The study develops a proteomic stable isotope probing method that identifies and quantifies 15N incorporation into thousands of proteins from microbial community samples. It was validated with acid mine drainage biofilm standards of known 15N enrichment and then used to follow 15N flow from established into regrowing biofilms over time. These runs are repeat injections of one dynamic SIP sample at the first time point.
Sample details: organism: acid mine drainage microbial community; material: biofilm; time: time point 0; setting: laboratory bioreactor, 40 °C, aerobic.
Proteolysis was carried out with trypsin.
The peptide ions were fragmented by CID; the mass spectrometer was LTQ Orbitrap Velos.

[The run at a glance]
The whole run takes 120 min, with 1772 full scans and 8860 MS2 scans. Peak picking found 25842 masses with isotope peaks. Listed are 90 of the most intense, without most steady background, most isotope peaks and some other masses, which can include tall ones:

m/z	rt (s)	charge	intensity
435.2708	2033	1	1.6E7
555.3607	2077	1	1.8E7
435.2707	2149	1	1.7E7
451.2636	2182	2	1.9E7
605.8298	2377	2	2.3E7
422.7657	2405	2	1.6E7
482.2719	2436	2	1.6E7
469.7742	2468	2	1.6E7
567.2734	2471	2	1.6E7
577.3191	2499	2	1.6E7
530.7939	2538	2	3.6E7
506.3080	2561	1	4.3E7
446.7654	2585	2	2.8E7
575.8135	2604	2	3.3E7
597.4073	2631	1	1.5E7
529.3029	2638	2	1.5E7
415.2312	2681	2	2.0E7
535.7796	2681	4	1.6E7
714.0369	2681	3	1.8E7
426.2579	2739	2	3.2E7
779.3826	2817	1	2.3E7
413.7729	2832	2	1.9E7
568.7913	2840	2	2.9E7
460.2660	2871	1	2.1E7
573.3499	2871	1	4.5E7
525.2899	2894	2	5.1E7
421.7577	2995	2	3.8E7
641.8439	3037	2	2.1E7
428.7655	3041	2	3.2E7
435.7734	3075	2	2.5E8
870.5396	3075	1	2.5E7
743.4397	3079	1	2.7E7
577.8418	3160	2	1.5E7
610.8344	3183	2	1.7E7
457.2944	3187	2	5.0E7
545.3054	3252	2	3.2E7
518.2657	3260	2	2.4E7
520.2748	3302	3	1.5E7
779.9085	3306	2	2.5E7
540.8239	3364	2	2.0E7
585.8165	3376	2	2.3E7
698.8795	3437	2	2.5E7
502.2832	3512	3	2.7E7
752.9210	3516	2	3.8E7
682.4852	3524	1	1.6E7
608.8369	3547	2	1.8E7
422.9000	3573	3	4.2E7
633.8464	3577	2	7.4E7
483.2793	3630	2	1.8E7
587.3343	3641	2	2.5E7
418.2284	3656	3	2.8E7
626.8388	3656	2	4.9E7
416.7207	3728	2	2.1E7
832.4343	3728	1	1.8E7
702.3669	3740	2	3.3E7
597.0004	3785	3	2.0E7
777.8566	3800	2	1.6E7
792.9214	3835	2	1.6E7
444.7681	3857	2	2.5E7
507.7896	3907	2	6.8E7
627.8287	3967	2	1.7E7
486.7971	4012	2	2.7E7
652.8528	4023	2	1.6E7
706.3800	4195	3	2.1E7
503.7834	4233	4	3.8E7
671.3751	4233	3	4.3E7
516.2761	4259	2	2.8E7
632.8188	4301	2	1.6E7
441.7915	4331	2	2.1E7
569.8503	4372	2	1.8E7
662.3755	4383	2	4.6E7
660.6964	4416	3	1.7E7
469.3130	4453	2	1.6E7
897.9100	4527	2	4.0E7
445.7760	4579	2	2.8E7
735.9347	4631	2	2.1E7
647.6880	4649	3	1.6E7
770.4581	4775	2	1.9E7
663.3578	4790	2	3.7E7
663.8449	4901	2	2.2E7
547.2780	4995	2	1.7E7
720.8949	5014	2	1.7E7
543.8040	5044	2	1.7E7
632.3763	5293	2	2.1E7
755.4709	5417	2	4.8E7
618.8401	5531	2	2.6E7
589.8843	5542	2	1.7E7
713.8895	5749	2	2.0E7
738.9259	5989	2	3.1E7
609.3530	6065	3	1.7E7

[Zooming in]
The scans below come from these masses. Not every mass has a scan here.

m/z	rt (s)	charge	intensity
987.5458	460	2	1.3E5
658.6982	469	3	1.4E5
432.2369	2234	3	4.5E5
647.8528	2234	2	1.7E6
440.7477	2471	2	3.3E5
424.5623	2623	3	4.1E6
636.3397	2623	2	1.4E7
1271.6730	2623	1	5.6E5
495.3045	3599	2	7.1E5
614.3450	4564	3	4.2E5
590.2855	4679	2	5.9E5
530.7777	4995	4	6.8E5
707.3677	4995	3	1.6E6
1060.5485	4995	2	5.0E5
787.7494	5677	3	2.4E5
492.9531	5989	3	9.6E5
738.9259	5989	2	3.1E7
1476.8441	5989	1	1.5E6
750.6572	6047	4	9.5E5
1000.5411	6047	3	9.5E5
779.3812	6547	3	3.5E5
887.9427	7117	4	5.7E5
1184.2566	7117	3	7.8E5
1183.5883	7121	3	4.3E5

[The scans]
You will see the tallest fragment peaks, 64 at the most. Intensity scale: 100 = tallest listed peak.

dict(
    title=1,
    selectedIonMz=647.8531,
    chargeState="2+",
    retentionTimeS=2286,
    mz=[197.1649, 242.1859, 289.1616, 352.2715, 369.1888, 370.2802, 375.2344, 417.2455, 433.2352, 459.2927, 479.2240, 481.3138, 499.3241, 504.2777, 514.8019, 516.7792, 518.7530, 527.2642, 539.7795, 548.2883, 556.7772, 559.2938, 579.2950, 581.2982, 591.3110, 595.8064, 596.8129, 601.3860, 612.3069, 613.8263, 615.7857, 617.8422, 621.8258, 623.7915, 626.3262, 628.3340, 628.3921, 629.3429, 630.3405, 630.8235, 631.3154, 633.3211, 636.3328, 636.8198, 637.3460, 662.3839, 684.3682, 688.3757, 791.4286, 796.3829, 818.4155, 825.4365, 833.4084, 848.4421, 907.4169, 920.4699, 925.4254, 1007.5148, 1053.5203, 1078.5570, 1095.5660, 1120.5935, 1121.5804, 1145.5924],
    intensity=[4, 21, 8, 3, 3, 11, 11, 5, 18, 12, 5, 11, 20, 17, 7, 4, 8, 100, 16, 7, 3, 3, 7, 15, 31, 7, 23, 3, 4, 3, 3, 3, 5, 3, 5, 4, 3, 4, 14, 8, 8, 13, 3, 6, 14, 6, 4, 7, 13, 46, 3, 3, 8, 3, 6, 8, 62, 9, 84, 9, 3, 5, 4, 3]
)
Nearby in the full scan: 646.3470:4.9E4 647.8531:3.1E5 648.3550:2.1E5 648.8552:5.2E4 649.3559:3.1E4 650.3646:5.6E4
Best candidate: LKKQ(deam)YEESIR
Est. probability: 99%
Peak assignments: 375.2344 is y3 | 504.2777 is y4 | 633.3211 is y5 | 796.3829 is y6 | 925.4254 is y7 | 1053.5203 is y8 | 527.2642 is y8²⁺ | 591.3110 is y9²⁺ | 242.1859 is b2 | 370.2802 is b3 | 499.3241 is b4 | 662.3839 is b5 | 791.4286 is b6 | 920.4699 is b7 | 1120.5935 is b9 | 907.4169 is y7-H2O | 518.7530 is y8-NH3²⁺ | 352.2715 is b3-H2O | 481.3138 is b4-H2O

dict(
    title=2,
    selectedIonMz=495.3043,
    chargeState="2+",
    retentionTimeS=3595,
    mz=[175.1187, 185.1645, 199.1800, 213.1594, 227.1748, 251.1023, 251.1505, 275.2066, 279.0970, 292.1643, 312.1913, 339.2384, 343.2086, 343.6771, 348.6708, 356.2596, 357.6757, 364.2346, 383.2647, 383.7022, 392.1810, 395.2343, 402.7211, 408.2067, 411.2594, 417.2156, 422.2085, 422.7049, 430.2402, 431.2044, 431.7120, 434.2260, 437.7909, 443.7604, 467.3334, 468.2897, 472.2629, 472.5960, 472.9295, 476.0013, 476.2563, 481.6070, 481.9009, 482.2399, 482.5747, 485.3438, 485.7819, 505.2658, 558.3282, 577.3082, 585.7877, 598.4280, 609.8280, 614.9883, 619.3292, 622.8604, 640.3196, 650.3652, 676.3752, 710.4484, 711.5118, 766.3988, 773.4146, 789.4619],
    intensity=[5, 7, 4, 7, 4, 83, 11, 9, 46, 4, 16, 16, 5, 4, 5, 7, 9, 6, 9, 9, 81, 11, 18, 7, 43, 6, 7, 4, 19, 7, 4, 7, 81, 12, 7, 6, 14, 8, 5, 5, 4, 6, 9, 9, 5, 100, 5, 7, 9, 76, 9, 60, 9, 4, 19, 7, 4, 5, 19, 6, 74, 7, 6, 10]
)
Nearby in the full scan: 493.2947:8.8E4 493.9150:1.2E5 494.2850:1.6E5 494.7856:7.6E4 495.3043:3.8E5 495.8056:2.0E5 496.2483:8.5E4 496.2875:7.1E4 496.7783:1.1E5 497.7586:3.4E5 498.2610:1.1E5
Best candidate: N(deam)YLIPLKK
Est. probability: 99%
Peak assignments: 275.2066 is y2 | 485.3438 is y4 | 598.4280 is y5 | 711.5118 is y6 | 356.2596 is y6²⁺ | 437.7909 is y7²⁺ | 279.0970 is b2 | 392.1810 is b3 | 505.2658 is b4 | 467.3334 is y4-H2O | 251.1023 is a2 | 199.1800 is int LI-CO | 227.1748 is int LI | 339.2384 is int PLK

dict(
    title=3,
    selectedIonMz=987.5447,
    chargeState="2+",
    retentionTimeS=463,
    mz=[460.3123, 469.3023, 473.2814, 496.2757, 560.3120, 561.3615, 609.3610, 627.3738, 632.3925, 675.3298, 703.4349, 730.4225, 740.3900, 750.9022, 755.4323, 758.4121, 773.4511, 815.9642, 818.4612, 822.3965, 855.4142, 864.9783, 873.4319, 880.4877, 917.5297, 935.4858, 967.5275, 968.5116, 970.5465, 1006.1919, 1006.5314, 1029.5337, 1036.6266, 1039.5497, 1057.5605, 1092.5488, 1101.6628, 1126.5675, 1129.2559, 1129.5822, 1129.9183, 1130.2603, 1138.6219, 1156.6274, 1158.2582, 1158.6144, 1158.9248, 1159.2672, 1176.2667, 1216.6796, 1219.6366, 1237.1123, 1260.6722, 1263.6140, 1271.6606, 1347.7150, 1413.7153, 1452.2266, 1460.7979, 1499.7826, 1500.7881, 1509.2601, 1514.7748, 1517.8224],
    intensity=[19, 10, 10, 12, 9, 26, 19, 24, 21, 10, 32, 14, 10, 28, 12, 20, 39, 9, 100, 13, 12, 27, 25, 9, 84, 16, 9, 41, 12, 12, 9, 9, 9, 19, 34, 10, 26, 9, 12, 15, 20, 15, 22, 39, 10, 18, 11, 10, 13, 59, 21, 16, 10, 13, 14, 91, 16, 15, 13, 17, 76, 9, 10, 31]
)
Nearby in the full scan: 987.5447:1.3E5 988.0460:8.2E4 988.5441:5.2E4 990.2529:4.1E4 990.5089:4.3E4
Best candidate: LTELGIMDLAVDAATSLLK
Est. probability: 99%
Peak assignments: 460.3123 is y4 | 561.3615 is y5 | 632.3925 is y6 | 703.4349 is y7 | 818.4612 is y8 | 917.5297 is y9 | 1101.6628 is y11 | 1216.6796 is y12 | 1347.7150 is y13 | 1460.7979 is y14 | 1517.8224 is y15 | 815.9642 is y16²⁺ | 880.4877 is y17²⁺ | 627.3738 is b6 | 758.4121 is b7 | 873.4319 is b8 | 1057.5605 is b10 | 1156.6274 is b11 | 1271.6606 is b12 | 1413.7153 is b14 | 1514.7748 is b15 | 970.5465 is y10-H2O | 1500.7881 is y15-NH3 | 750.9022 is y15-NH3²⁺ | 496.2757 is b5-H2O | 609.3610 is b6-H2O | 740.3900 is b7-H2O | 968.5116 is b9-H2O | 1039.5497 is b10-H2O | 1138.6219 is b11-H2O

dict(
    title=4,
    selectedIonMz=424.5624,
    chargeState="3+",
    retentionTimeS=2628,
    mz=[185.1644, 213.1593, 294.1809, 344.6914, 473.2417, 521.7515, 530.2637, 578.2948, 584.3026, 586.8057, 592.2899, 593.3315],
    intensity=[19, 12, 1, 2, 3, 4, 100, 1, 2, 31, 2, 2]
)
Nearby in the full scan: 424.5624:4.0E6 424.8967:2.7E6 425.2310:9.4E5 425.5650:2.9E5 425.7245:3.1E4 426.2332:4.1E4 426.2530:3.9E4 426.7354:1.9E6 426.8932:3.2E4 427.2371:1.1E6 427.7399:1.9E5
Best candidate: VLNQEYQHLK
Est. probability: 90%
Peak assignments: 344.6914 is y5²⁺ | 473.2417 is y7²⁺ | 530.2637 is y8²⁺ | 586.8057 is y9²⁺ | 213.1593 is b2 | 584.3026 is b5 | 521.7515 is y8-NH3²⁺ | 578.2948 is y9-NH3²⁺ | 185.1644 is a2

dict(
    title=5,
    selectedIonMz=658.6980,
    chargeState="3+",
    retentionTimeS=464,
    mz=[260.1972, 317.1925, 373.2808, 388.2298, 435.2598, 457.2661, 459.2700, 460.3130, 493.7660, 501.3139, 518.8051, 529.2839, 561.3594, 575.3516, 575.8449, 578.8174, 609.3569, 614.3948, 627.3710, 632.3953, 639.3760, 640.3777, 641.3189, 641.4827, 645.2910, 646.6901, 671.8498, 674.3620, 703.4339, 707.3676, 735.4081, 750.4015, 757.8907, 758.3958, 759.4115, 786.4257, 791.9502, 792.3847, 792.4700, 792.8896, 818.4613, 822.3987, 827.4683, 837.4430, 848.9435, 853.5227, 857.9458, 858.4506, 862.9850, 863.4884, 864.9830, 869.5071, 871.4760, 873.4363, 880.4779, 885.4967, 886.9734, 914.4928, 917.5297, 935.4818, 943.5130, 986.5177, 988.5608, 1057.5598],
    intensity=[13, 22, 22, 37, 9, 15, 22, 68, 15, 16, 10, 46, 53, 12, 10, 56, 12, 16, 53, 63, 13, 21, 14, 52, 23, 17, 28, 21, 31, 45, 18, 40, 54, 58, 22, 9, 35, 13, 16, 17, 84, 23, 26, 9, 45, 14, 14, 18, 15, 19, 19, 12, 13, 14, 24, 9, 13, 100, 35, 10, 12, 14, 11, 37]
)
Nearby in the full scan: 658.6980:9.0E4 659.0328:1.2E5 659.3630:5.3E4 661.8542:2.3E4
Same neutral mass as scan 3, in a different charge state and at about the same time. Recurring here: that scan's b10, y4, y5, y6, y7, y8, y9 and y17²⁺.
Best candidate: LTELGIMDLAVDAATSLLK
Est. probability: 99%
Peak assignments: 260.1972 is y2 | 373.2808 is y3 | 460.3130 is y4 | 561.3594 is y5 | 632.3953 is y6 | 703.4339 is y7 | 818.4613 is y8 | 917.5297 is y9 | 459.2700 is y9²⁺ | 988.5608 is y10 | 674.3620 is y13²⁺ | 759.4115 is y15²⁺ | 880.4779 is y17²⁺ | 457.2661 is b4 | 627.3710 is b6 | 873.4363 is b8 | 986.5177 is b9 | 1057.5598 is b10 | 871.4760 is y17-H2O²⁺ | 609.3569 is b6-H2O

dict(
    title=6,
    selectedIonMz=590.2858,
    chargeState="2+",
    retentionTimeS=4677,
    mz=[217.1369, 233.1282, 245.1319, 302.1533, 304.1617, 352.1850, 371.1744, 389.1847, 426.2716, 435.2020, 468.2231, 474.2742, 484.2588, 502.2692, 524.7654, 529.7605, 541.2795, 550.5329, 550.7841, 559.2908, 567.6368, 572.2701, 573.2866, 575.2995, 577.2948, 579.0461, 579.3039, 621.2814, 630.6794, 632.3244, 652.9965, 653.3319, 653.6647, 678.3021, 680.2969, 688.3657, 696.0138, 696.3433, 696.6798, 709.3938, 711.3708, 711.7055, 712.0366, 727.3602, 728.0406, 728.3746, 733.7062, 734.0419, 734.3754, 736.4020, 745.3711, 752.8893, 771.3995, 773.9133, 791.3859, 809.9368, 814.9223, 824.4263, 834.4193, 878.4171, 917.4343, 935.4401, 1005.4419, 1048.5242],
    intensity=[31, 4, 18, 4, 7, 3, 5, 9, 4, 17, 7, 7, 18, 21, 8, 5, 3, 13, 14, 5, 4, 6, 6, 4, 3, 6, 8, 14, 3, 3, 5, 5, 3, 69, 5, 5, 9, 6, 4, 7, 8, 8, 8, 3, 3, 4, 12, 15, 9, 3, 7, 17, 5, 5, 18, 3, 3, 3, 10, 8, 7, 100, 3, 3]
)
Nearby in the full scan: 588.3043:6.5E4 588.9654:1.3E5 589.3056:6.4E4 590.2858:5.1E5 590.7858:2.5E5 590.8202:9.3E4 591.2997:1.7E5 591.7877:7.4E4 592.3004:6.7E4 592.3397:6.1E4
Best candidate: MIGSLGWMER
Est. probability: 99%
Peak assignments: 304.1617 is y2 | 435.2020 is y3 | 621.2814 is y4 | 678.3021 is y5 | 791.3859 is y6 | 878.4171 is y7 | 935.4401 is y8 | 468.2231 is y8²⁺ | 1048.5242 is y9 | 524.7654 is y9²⁺ | 245.1319 is b2 | 302.1533 is b3 | 389.1847 is b4 | 502.2692 is b5 | 559.2908 is b6 | 745.3711 is b7 | 917.4343 is y8-H2O | 371.1744 is b4-H2O | 484.2588 is b5-H2O | 541.2795 is b6-H2O | 727.3602 is b7-H2O | 217.1369 is a2 | 474.2742 is a5

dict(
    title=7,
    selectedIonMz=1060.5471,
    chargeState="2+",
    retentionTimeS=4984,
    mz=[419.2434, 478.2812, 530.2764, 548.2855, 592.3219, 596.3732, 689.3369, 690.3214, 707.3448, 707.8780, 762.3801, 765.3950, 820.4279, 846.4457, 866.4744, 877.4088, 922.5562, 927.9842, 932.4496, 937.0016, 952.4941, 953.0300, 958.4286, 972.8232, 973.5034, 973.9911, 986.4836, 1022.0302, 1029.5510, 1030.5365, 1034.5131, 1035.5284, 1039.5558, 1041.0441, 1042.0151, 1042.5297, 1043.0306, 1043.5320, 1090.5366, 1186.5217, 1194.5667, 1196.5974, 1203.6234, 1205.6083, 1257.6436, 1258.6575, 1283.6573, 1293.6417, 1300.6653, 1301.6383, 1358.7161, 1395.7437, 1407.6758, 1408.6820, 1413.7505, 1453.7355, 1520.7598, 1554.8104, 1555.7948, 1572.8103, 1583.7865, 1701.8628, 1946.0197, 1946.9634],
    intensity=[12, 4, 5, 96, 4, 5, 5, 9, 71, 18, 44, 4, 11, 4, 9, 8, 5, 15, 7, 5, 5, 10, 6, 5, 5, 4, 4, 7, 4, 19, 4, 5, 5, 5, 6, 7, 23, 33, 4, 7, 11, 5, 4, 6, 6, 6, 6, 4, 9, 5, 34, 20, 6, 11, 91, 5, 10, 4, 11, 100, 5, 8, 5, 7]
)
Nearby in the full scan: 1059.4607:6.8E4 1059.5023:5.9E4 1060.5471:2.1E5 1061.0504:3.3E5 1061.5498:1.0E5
Best candidate: HQVINDLPLGRN(deam)VDEMLR
Est. probability: 99%
Peak assignments: 419.2434 is y3 | 548.2855 is y4 | 762.3801 is y6 | 877.4088 is y7 | 1090.5366 is y9 | 1203.6234 is y10 | 1300.6653 is y11 | 1413.7505 is y12 | 927.9842 is y16²⁺ | 478.2812 is b4 | 592.3219 is b5 | 707.3448 is b6 | 820.4279 is b7 | 1358.7161 is b12 | 1572.8103 is b14 | 1701.8628 is b15 | 973.5034 is b17²⁺ | 530.2764 is y4-H2O | 1283.6573 is y11-NH3 | 1395.7437 is y12-H2O | 689.3369 is b6-H2O | 690.3214 is b6-NH3 | 1554.8104 is b14-H2O | 1555.7948 is b14-NH3

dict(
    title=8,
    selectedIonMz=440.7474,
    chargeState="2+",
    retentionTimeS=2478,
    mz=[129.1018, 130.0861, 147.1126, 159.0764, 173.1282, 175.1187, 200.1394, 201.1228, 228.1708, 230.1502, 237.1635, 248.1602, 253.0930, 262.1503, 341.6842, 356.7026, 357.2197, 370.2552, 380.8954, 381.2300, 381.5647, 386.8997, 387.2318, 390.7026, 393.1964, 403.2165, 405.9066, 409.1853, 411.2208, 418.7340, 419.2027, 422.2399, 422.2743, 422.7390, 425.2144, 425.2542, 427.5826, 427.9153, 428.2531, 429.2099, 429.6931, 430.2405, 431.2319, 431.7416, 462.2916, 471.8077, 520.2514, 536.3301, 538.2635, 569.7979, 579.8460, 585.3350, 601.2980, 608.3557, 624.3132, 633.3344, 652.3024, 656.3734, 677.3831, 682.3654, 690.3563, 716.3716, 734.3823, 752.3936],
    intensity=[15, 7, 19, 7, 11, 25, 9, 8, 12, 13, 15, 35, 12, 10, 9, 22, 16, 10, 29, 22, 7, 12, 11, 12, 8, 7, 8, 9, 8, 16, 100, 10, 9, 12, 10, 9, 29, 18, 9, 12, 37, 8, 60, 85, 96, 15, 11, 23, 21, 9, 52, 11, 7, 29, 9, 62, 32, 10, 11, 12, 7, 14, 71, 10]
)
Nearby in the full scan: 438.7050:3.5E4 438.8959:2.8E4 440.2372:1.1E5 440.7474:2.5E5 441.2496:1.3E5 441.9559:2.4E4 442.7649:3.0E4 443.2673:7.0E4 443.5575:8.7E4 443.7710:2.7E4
Best candidate: RFDTLTK
Est. probability: 85%
Peak assignments: 147.1126 is y1 | 248.1602 is y2 | 462.2916 is y4 | 419.2027 is b3 | 520.2514 is b4 | 633.3344 is b5 | 734.3823 is b6 | 129.1018 is y1-H2O | 130.0861 is y1-NH3 | 230.1502 is y2-H2O | 716.3716 is b6-H2O | 431.7416 is precursor-H2O²⁺

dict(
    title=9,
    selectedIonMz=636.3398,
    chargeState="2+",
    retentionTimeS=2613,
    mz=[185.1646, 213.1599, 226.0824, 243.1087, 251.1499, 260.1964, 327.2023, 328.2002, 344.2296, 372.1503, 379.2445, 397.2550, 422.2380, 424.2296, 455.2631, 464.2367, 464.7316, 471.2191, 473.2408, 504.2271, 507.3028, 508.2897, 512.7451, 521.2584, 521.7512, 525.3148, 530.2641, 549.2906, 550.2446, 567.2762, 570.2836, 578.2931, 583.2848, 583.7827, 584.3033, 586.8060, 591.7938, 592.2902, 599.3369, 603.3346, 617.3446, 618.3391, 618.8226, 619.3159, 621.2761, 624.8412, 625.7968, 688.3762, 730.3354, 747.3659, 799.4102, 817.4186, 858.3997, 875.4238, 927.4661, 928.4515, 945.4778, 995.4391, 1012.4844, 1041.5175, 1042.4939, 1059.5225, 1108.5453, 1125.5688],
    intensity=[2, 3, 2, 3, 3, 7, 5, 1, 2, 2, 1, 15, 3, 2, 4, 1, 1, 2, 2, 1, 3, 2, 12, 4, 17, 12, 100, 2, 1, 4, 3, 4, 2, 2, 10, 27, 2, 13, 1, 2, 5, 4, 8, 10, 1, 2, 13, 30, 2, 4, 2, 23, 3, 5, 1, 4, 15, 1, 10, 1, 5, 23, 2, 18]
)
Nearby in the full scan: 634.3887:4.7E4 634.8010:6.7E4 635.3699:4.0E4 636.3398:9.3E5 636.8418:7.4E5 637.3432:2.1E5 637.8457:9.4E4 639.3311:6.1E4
The same neutral mass as scan 4, in a different charge state and at about the same time. The peaks in common include scan 4's b2, b5, y7²⁺, y8²⁺ and y9²⁺.
Best candidate: VLNQEYQHLK
Est. probability: 99%
Peak assignments: 260.1964 is y2 | 397.2550 is y3 | 525.3148 is y4 | 688.3762 is y5 | 817.4186 is y6 | 945.4778 is y7 | 473.2408 is y7²⁺ | 1059.5225 is y8 | 530.2641 is y8²⁺ | 586.8060 is y9²⁺ | 213.1599 is b2 | 327.2023 is b3 | 455.2631 is b4 | 584.3033 is b5 | 747.3659 is b6 | 875.4238 is b7 | 1012.4844 is b8 | 1125.5688 is b9 | 379.2445 is y3-H2O | 507.3028 is y4-H2O | 508.2897 is y4-NH3 | 799.4102 is y6-H2O | 927.4661 is y7-H2O | 928.4515 is y7-NH3 | 464.2367 is y7-H2O²⁺ | 464.7316 is y7-NH3²⁺ | 1041.5175 is y8-H2O | 1042.4939 is y8-NH3 | 521.2584 is y8-H2O²⁺ | 521.7512 is y8-NH3²⁺ | 578.2931 is y9-NH3²⁺ | 567.2762 is b5-NH3 | 730.3354 is b6-NH3 | 858.3997 is b7-NH3 | 1108.5453 is b9-NH3 | 185.1646 is a2 | 243.1087 is int NQ | 251.1499 is int HL | 372.1503 is int NQE

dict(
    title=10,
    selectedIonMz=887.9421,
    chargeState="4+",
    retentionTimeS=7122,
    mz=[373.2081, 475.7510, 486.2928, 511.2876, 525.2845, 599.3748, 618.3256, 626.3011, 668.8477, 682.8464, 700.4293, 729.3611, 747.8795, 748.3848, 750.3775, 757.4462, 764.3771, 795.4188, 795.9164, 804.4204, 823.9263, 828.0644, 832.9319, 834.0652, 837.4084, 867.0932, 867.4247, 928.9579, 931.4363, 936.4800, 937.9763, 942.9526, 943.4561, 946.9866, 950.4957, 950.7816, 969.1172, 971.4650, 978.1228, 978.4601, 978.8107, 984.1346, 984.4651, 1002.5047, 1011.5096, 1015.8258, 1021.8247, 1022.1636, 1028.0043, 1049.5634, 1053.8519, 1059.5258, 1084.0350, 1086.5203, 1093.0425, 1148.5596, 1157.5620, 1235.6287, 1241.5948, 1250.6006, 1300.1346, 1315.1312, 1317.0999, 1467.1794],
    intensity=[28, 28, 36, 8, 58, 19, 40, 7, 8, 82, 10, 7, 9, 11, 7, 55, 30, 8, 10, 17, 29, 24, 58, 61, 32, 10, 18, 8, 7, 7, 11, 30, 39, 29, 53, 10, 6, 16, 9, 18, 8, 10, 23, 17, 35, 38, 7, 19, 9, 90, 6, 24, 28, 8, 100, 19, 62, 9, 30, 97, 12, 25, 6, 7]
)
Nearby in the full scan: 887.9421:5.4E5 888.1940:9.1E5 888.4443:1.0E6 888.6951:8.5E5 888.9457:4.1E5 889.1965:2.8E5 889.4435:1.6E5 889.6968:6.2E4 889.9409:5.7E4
Best candidate: VIDHSGVEIVWEYEDIGLDCLDKYGTLLPEK
Est. probability: 99%
Peak assignments: 373.2081 is y3 | 486.2928 is y4 | 599.3748 is y5 | 700.4293 is y6 | 757.4462 is y7 | 747.8795 is y13²⁺ | 804.4204 is y14²⁺ | 832.9319 is y15²⁺ | 946.9866 is y17²⁺ | 1011.5096 is y18²⁺ | 1093.0425 is y19²⁺ | 1157.5620 is y20²⁺ | 1250.6006 is y21²⁺ | 834.0652 is y21³⁺ | 1300.1346 is y22²⁺ | 867.0932 is y22³⁺ | 837.4084 is b8 | 950.4957 is b9 | 475.7510 is b9²⁺ | 1049.5634 is b10 | 525.2845 is b10²⁺ | 618.3256 is b11²⁺ | 682.8464 is b12²⁺ | 764.3771 is b13²⁺ | 942.9526 is b16²⁺ | 971.4650 is b17²⁺ | 1028.0043 is b18²⁺ | 1315.1312 is b23²⁺ | 931.4363 is b24³⁺ | 984.1346 is b26³⁺ | 1021.8247 is b27³⁺ | 1059.5258 is b28³⁺ | 795.4188 is y14-H2O²⁺ | 823.9263 is y15-H2O²⁺ | 937.9763 is y17-H2O²⁺ | 1002.5047 is y18-H2O²⁺ | 1084.0350 is y19-H2O²⁺ | 1148.5596 is y20-H2O²⁺ | 1241.5948 is y21-H2O²⁺ | 1467.1794 is b26-NH3²⁺ | 748.3848 is y13²⁺ iso1 | 795.9164 is y14-H2O²⁺ iso1 | 867.4247 is y22³⁺ iso1 | 943.4561 is b16²⁺ iso1 | 984.4651 is b26³⁺ iso1 | 1022.1636 is b27³⁺ iso1

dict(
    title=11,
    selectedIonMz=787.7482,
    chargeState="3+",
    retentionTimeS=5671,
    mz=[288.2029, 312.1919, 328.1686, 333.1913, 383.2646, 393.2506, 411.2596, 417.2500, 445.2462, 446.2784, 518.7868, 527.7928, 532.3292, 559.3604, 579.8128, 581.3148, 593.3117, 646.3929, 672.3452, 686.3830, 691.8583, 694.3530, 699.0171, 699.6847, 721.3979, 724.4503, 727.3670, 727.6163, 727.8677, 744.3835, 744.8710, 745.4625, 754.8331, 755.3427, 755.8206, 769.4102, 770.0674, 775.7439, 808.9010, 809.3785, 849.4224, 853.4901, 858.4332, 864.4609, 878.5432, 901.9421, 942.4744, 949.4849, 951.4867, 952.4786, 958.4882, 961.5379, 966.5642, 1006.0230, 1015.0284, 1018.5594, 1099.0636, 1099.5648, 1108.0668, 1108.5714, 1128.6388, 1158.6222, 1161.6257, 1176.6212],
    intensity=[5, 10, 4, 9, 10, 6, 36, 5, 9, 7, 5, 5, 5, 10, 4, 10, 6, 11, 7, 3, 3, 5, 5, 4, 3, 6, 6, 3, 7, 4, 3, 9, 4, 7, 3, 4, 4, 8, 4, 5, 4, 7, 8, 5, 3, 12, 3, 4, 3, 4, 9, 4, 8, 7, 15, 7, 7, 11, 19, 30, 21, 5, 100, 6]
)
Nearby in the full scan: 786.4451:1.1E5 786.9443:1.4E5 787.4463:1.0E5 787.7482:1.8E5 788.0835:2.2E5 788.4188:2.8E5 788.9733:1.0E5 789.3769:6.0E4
Best candidate: EASKEPVVTLMGTGSEVSLLWK
Est. probability: 99%
Peak assignments: 333.1913 is y2 | 446.2784 is y3 | 559.3604 is y4 | 646.3929 is y5 | 745.4625 is y6 | 961.5379 is y8 | 1018.5594 is y9 | 1176.6212 is y11 | 527.7928 is b10²⁺ | 593.3117 is b11²⁺ | 672.3452 is b13²⁺ | 744.3835 is b15²⁺ | 808.9010 is b16²⁺ | 858.4332 is b17²⁺ | 901.9421 is b18²⁺ | 958.4882 is b19²⁺ | 1015.0284 is b20²⁺ | 1108.0668 is b21²⁺ | 1158.6222 is y11-H2O | 579.8128 is y11-H2O²⁺ | 518.7868 is b10-H2O²⁺ | 691.8583 is b14-H2O²⁺ | 849.4224 is b17-H2O²⁺ | 949.4849 is b19-H2O²⁺ | 1006.0230 is b20-H2O²⁺ | 1099.0636 is b21-H2O²⁺ | 1099.5648 is b21-NH3²⁺ | 445.2462 is int VTLM | 1108.5714 is b21²⁺ iso1

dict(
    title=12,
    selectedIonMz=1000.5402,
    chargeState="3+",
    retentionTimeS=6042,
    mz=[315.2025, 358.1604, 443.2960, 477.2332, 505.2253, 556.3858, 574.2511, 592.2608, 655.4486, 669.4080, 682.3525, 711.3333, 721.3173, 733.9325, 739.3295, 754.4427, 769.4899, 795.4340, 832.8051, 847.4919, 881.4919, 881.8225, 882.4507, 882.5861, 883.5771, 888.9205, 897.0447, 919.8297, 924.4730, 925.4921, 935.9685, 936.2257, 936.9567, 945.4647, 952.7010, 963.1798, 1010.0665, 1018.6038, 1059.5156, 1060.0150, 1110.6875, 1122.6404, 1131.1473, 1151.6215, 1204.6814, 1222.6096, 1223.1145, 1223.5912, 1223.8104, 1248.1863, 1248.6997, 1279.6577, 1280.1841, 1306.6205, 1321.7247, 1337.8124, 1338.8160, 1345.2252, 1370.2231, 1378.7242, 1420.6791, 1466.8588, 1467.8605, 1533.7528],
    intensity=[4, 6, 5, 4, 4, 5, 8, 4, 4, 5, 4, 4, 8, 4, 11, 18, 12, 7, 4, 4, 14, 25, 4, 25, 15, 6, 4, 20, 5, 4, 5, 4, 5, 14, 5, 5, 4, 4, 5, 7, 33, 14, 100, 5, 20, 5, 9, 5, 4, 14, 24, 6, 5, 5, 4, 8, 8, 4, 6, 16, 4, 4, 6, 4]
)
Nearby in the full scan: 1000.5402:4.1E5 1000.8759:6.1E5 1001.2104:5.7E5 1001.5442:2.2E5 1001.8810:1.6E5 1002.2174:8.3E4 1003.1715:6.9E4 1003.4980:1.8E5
Best candidate: LEDFSFPENKVNIENLLDLNVIKAPK
Est. probability: 99%
Peak assignments: 315.2025 is y3 | 443.2960 is y4 | 556.3858 is y5 | 655.4486 is y6 | 769.4899 is y7 | 882.5861 is y8 | 1110.6875 is y10 | 1337.8124 is y12 | 669.4080 is y12²⁺ | 1466.8588 is y13 | 733.9325 is y13²⁺ | 847.4919 is y15²⁺ | 1131.1473 is y20²⁺ | 1204.6814 is y21²⁺ | 1248.1863 is y22²⁺ | 1321.7247 is y23²⁺ | 881.4919 is y23³⁺ | 919.8297 is y24³⁺ | 358.1604 is b3 | 505.2253 is b4 | 592.2608 is b5 | 739.3295 is b6 | 1306.6205 is b11 | 1420.6791 is b12 | 1533.7528 is b13 | 888.9205 is b15²⁺ | 945.4647 is b16²⁺ | 1059.5156 is b18²⁺ | 1222.6096 is b21²⁺ | 1378.7242 is b24²⁺ | 1122.6404 is y20-NH3²⁺ | 574.2511 is b5-H2O | 721.3173 is b6-H2O | 936.9567 is b16-NH3²⁺ | 1370.2231 is b24-NH3²⁺ | 477.2332 is a4 | 711.3333 is a6 | 682.3525 is int PENKVN | 881.8225 is y23³⁺ iso1 | 1060.0150 is b18²⁺ iso1 | 1223.1145 is b21²⁺ iso1 | 1338.8160 is y12 iso1 | 1467.8605 is y13 iso1

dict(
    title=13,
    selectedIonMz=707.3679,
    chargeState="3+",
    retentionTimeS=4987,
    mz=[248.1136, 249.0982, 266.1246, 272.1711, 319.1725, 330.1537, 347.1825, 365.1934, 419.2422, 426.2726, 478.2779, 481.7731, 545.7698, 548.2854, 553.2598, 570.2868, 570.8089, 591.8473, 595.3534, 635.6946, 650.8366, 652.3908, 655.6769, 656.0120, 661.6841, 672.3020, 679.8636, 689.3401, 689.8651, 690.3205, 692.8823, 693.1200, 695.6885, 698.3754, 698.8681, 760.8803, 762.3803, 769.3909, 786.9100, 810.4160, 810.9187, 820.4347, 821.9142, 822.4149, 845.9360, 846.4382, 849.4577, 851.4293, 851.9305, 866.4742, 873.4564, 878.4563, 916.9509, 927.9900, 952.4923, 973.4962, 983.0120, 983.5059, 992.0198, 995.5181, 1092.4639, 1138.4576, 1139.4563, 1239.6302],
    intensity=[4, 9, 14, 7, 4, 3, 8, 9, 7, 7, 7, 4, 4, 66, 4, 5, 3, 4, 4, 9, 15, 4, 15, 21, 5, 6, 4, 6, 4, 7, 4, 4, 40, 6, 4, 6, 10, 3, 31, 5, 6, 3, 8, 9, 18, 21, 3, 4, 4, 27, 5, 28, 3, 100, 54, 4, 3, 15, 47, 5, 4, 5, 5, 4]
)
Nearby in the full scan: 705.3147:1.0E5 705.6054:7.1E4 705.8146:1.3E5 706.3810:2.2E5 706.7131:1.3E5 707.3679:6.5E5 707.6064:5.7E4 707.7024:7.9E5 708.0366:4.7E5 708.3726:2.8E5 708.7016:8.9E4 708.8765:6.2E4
Same neutral mass as scan 7, at another charge and at about the same time. Shared peaks include that scan's b4, b7, b17²⁺, y3, y4, y6 and y16²⁺.
Best candidate: HQVINDLPLGRN(deam)VDEMLR
Est. probability: 98%
Peak assignments: 419.2422 is y3 | 548.2854 is y4 | 762.3803 is y6 | 545.7698 is y9²⁺ | 650.8366 is y11²⁺ | 821.9142 is y14²⁺ | 878.4563 is y15²⁺ | 927.9900 is y16²⁺ | 992.0198 is y17²⁺ | 661.6841 is y17³⁺ | 266.1246 is b2 | 365.1934 is b3 | 478.2779 is b4 | 820.4347 is b7 | 679.8636 is b12²⁺ | 786.9100 is b14²⁺ | 851.4293 is b15²⁺ | 916.9509 is b16²⁺ | 973.4962 is b17²⁺ | 698.3754 is y12-H2O²⁺ | 698.8681 is y12-NH3²⁺ | 983.0120 is y17-H2O²⁺ | 983.5059 is y17-NH3²⁺ | 248.1136 is b2-H2O | 249.0982 is b2-NH3 | 347.1825 is b3-H2O | 689.3401 is b6-H2O | 690.3205 is b6-NH3 | 822.4149 is y14²⁺ iso1 | 851.9305 is b15²⁺ iso1

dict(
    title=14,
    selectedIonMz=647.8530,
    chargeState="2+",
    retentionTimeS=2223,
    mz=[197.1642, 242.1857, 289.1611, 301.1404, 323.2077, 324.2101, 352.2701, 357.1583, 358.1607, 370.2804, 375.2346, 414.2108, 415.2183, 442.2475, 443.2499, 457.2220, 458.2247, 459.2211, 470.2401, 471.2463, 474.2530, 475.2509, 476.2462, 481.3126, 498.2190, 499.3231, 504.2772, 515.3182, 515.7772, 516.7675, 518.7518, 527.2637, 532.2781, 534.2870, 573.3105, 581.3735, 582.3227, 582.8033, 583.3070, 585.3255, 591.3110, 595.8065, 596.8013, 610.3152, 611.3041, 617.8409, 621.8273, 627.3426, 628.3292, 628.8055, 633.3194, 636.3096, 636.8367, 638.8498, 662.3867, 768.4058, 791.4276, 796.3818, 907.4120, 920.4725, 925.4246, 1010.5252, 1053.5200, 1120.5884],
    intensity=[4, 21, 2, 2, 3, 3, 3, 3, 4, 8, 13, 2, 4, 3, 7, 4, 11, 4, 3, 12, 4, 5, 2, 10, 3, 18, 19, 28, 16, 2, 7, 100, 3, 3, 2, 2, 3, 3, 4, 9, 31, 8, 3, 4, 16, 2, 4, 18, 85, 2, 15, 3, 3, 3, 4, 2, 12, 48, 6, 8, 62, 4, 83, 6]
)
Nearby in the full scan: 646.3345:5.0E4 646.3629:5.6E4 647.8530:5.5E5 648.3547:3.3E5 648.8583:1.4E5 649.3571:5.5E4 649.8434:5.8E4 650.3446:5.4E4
The same precursor as scan 1. Shared peaks include scan 1's y3, y4, y5, y6, y7, y8, y8²⁺ and y9²⁺.
Best candidate: LKKQ(deam)YEESIR
Est. probability: 99%
Peak assignments: 375.2346 is y3 | 504.2772 is y4 | 633.3194 is y5 | 796.3818 is y6 | 925.4246 is y7 | 1053.5200 is y8 | 527.2637 is y8²⁺ | 591.3110 is y9²⁺ | 242.1857 is b2 | 370.2804 is b3 | 499.3231 is b4 | 662.3867 is b5 | 791.4276 is b6 | 920.4725 is b7 | 1120.5884 is b9 | 907.4120 is y7-H2O | 518.7518 is y8-NH3²⁺ | 582.8033 is y9-NH3²⁺ | 352.2701 is b3-H2O | 481.3126 is b4-H2O | 638.8498 is precursor-H2O²⁺ | 583.3070 is y9-NH3²⁺ iso1

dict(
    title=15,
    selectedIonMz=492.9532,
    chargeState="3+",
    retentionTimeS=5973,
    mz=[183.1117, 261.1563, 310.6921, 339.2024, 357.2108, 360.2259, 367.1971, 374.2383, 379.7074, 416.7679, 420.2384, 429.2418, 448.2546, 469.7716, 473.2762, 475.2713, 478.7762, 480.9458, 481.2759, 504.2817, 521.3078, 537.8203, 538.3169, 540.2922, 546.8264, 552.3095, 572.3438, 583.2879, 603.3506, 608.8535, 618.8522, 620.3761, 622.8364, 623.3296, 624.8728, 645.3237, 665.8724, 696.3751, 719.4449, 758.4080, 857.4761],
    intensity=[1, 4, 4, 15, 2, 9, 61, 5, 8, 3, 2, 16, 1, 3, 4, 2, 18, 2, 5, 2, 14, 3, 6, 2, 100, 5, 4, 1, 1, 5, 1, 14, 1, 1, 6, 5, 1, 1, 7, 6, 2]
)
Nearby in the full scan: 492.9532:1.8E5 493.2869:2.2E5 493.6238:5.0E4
Best candidate: Q(deam)VGVPYIVVFLNK
Est. probability: 98%
Peak assignments: 261.1563 is y2 | 374.2383 is y3 | 521.3078 is y4 | 620.3761 is y5 | 310.6921 is y5²⁺ | 719.4449 is y6 | 360.2259 is y6²⁺ | 416.7679 is y7²⁺ | 546.8264 is y9²⁺ | 624.8728 is y11²⁺ | 645.3237 is b6 | 758.4080 is b7 | 857.4761 is b8 | 357.2108 is y3-NH3 | 504.2817 is y4-NH3 | 603.3506 is y5-NH3 | 538.3169 is y9-NH3²⁺ | 367.1971 is b4-H2O | 473.2762 is int VPYI | 572.3438 is int PYIVV

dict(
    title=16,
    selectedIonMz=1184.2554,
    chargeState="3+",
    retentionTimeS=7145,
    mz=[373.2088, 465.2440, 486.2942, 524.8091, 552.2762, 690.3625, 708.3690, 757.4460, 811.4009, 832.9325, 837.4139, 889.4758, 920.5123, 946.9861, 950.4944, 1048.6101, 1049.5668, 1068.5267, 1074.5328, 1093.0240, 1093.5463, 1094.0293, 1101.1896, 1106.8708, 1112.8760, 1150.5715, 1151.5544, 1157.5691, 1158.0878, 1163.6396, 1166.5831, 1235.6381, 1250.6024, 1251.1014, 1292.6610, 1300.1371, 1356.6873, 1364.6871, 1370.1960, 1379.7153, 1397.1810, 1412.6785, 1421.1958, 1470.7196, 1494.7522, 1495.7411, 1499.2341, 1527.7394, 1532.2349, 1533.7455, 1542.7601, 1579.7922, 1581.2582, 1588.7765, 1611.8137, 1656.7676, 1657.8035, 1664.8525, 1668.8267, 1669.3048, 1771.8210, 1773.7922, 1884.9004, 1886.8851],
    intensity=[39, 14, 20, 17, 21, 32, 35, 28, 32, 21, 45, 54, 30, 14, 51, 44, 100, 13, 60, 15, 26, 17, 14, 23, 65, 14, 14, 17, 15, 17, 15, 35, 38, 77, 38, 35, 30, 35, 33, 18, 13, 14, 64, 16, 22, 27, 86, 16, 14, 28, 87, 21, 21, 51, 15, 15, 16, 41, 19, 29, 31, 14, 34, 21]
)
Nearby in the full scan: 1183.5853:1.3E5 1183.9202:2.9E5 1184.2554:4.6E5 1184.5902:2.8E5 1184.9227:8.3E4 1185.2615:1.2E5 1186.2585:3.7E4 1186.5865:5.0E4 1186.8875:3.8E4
Best candidate: VIDHSGVEIVWEYEDIGLDCLDKYGTLLPEK with an M+2 precursor
Est. probability: 99%
Peak assignments: 373.2088 is y3 | 486.2942 is y4 | 757.4460 is y7 | 920.5123 is y8 | 1048.6101 is y9 | 524.8091 is y9²⁺ | 1163.6396 is y10 | 1379.7153 is y12 | 690.3625 is y12²⁺ | 1494.7522 is y13 | 1664.8525 is y15 | 832.9325 is y15²⁺ | 889.4758 is y16²⁺ | 946.9861 is y17²⁺ | 1093.0240 is y19²⁺ | 1157.5691 is y20²⁺ | 1250.6024 is y21²⁺ | 1300.1371 is y22²⁺ | 1356.6873 is y23²⁺ | 1421.1958 is y24²⁺ | 1470.7196 is y25²⁺ | 1499.2341 is y26²⁺ | 1542.7601 is y27²⁺ | 1074.5328 is y28³⁺ | 1668.8267 is y29²⁺ | 1112.8760 is y29³⁺ | 1150.5715 is y30³⁺ | 465.2440 is b4 | 552.2762 is b5 | 708.3690 is b7 | 837.4139 is b8 | 950.4944 is b9 | 1049.5668 is b10 | 1235.6381 is b11 | 1364.6871 is b12 | 1527.7394 is b13 | 1656.7676 is b14 | 1771.8210 is b15 | 1884.9004 is b16 | 1251.1014 is b22²⁺ | 1532.2349 is b27²⁺ | 1588.7765 is b28²⁺ | 1412.6785 is y24-NH3²⁺ | 1533.7455 is y27-H2O²⁺ | 1579.7922 is b28-H2O²⁺

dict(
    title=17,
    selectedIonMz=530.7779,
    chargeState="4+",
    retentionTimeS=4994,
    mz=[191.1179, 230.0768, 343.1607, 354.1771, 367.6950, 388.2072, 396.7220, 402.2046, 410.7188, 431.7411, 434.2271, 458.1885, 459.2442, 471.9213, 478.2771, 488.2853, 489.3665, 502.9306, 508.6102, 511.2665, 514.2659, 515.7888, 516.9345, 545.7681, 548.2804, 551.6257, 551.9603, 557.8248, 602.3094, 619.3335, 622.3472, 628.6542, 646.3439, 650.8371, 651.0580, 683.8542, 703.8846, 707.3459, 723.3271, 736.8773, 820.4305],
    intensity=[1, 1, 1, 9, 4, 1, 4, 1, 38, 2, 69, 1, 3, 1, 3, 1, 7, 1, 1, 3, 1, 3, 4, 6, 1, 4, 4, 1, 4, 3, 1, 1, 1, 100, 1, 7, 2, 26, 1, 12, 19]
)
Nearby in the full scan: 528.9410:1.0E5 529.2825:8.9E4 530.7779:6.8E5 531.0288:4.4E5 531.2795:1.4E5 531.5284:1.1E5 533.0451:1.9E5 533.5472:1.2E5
Same neutral mass as scan 13, in a different charge state and at about the same time. The peaks in common include scan 13's b4, b7, y4, y9²⁺ and y11²⁺.
Best candidate: HQVINDLPLGRN(deam)VDEMLR
Est. probability: 85%
Peak assignments: 548.2804 is y4 | 545.7681 is y9²⁺ | 602.3094 is y10²⁺ | 650.8371 is y11²⁺ | 434.2271 is y11³⁺ | 471.9213 is y12³⁺ | 478.2771 is b4 | 707.3459 is b6 | 354.1771 is b6²⁺ | 820.4305 is b7 | 410.7188 is b7²⁺ | 459.2442 is b8²⁺ | 515.7888 is b9²⁺ | 622.3472 is b11²⁺ | 402.2046 is b7-NH3²⁺ | 230.0768 is int ND | 343.1607 is int IND

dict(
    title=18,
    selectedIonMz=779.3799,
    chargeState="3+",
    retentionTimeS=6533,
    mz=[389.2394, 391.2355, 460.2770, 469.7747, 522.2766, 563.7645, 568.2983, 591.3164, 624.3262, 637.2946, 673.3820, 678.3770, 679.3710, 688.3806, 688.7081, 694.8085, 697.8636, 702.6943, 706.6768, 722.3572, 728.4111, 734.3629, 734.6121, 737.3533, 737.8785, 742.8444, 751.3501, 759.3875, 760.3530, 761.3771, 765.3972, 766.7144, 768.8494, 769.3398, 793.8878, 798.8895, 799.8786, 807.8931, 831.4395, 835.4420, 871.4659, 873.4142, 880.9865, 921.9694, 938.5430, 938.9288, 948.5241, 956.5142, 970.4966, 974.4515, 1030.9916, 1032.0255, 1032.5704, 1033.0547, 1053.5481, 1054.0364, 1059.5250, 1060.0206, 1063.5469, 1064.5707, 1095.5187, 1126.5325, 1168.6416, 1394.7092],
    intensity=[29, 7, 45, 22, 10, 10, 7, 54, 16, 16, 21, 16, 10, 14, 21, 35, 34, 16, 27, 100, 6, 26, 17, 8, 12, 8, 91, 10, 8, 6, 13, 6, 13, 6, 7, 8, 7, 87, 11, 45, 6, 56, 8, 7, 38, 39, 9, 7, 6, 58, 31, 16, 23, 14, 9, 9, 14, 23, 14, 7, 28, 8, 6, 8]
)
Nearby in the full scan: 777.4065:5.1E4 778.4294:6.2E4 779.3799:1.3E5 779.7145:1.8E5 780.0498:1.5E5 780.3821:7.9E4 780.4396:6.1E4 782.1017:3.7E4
Best candidate: FAPSLASHDEAFDLLMMAIEK
Est. probability: 99%
Peak assignments: 389.2394 is y3 | 460.2770 is y4 | 591.3164 is y5 | 722.3572 is y6 | 835.4420 is y7 | 948.5241 is y8 | 1063.5469 is y9 | 1059.5250 is y19²⁺ | 706.6768 is y19³⁺ | 563.7645 is b11²⁺ | 637.2946 is b12²⁺ | 694.8085 is b13²⁺ | 751.3501 is b14²⁺ | 807.8931 is b15²⁺ | 873.4142 is b16²⁺ | 938.9288 is b17²⁺ | 974.4515 is b18²⁺ | 1030.9916 is b19²⁺ | 1095.5187 is b20²⁺ | 798.8895 is b15-H2O²⁺ | 1060.0206 is y19²⁺ iso1

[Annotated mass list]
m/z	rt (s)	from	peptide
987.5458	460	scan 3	LTELGIMDLAVDAATSLLK
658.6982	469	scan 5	LTELGIMDLAVDAATSLLK
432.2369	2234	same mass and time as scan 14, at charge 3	LKKQ(deam)YEESIR
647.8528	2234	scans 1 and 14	LKKQ(deam)YEESIR
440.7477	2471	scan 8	RFDTLTK
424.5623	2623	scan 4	VLNQEYQHLK
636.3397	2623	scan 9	VLNQEYQHLK
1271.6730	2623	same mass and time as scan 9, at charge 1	VLNQEYQHLK
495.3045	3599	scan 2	N(deam)YLIPLKK
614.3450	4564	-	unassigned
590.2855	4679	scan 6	MIGSLGWMER
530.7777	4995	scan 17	HQVINDLPLGRN(deam)VDEMLR
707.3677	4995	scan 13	HQVINDLPLGRN(deam)VDEMLR
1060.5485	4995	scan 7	HQVINDLPLGRN(deam)VDEMLR
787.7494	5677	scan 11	EASKEPVVTLMGTGSEVSLLWK
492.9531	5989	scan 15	Q(deam)VGVPYIVVFLNK
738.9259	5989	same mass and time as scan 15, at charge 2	Q(deam)VGVPYIVVFLNK
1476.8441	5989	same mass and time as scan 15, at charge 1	Q(deam)VGVPYIVVFLNK
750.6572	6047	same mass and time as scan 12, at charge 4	LEDFSFPENKVNIENLLDLNVIKAPK
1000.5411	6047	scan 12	LEDFSFPENKVNIENLLDLNVIKAPK
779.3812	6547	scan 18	FAPSLASHDEAFDLLMMAIEK
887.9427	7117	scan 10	VIDHSGVEIVWEYEDIGLDCLDKYGTLLPEK
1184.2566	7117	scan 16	VIDHSGVEIVWEYEDIGLDCLDKYGTLLPEK with an M+2 precursor
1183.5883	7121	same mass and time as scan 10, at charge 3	VIDHSGVEIVWEYEDIGLDCLDKYGTLLPEK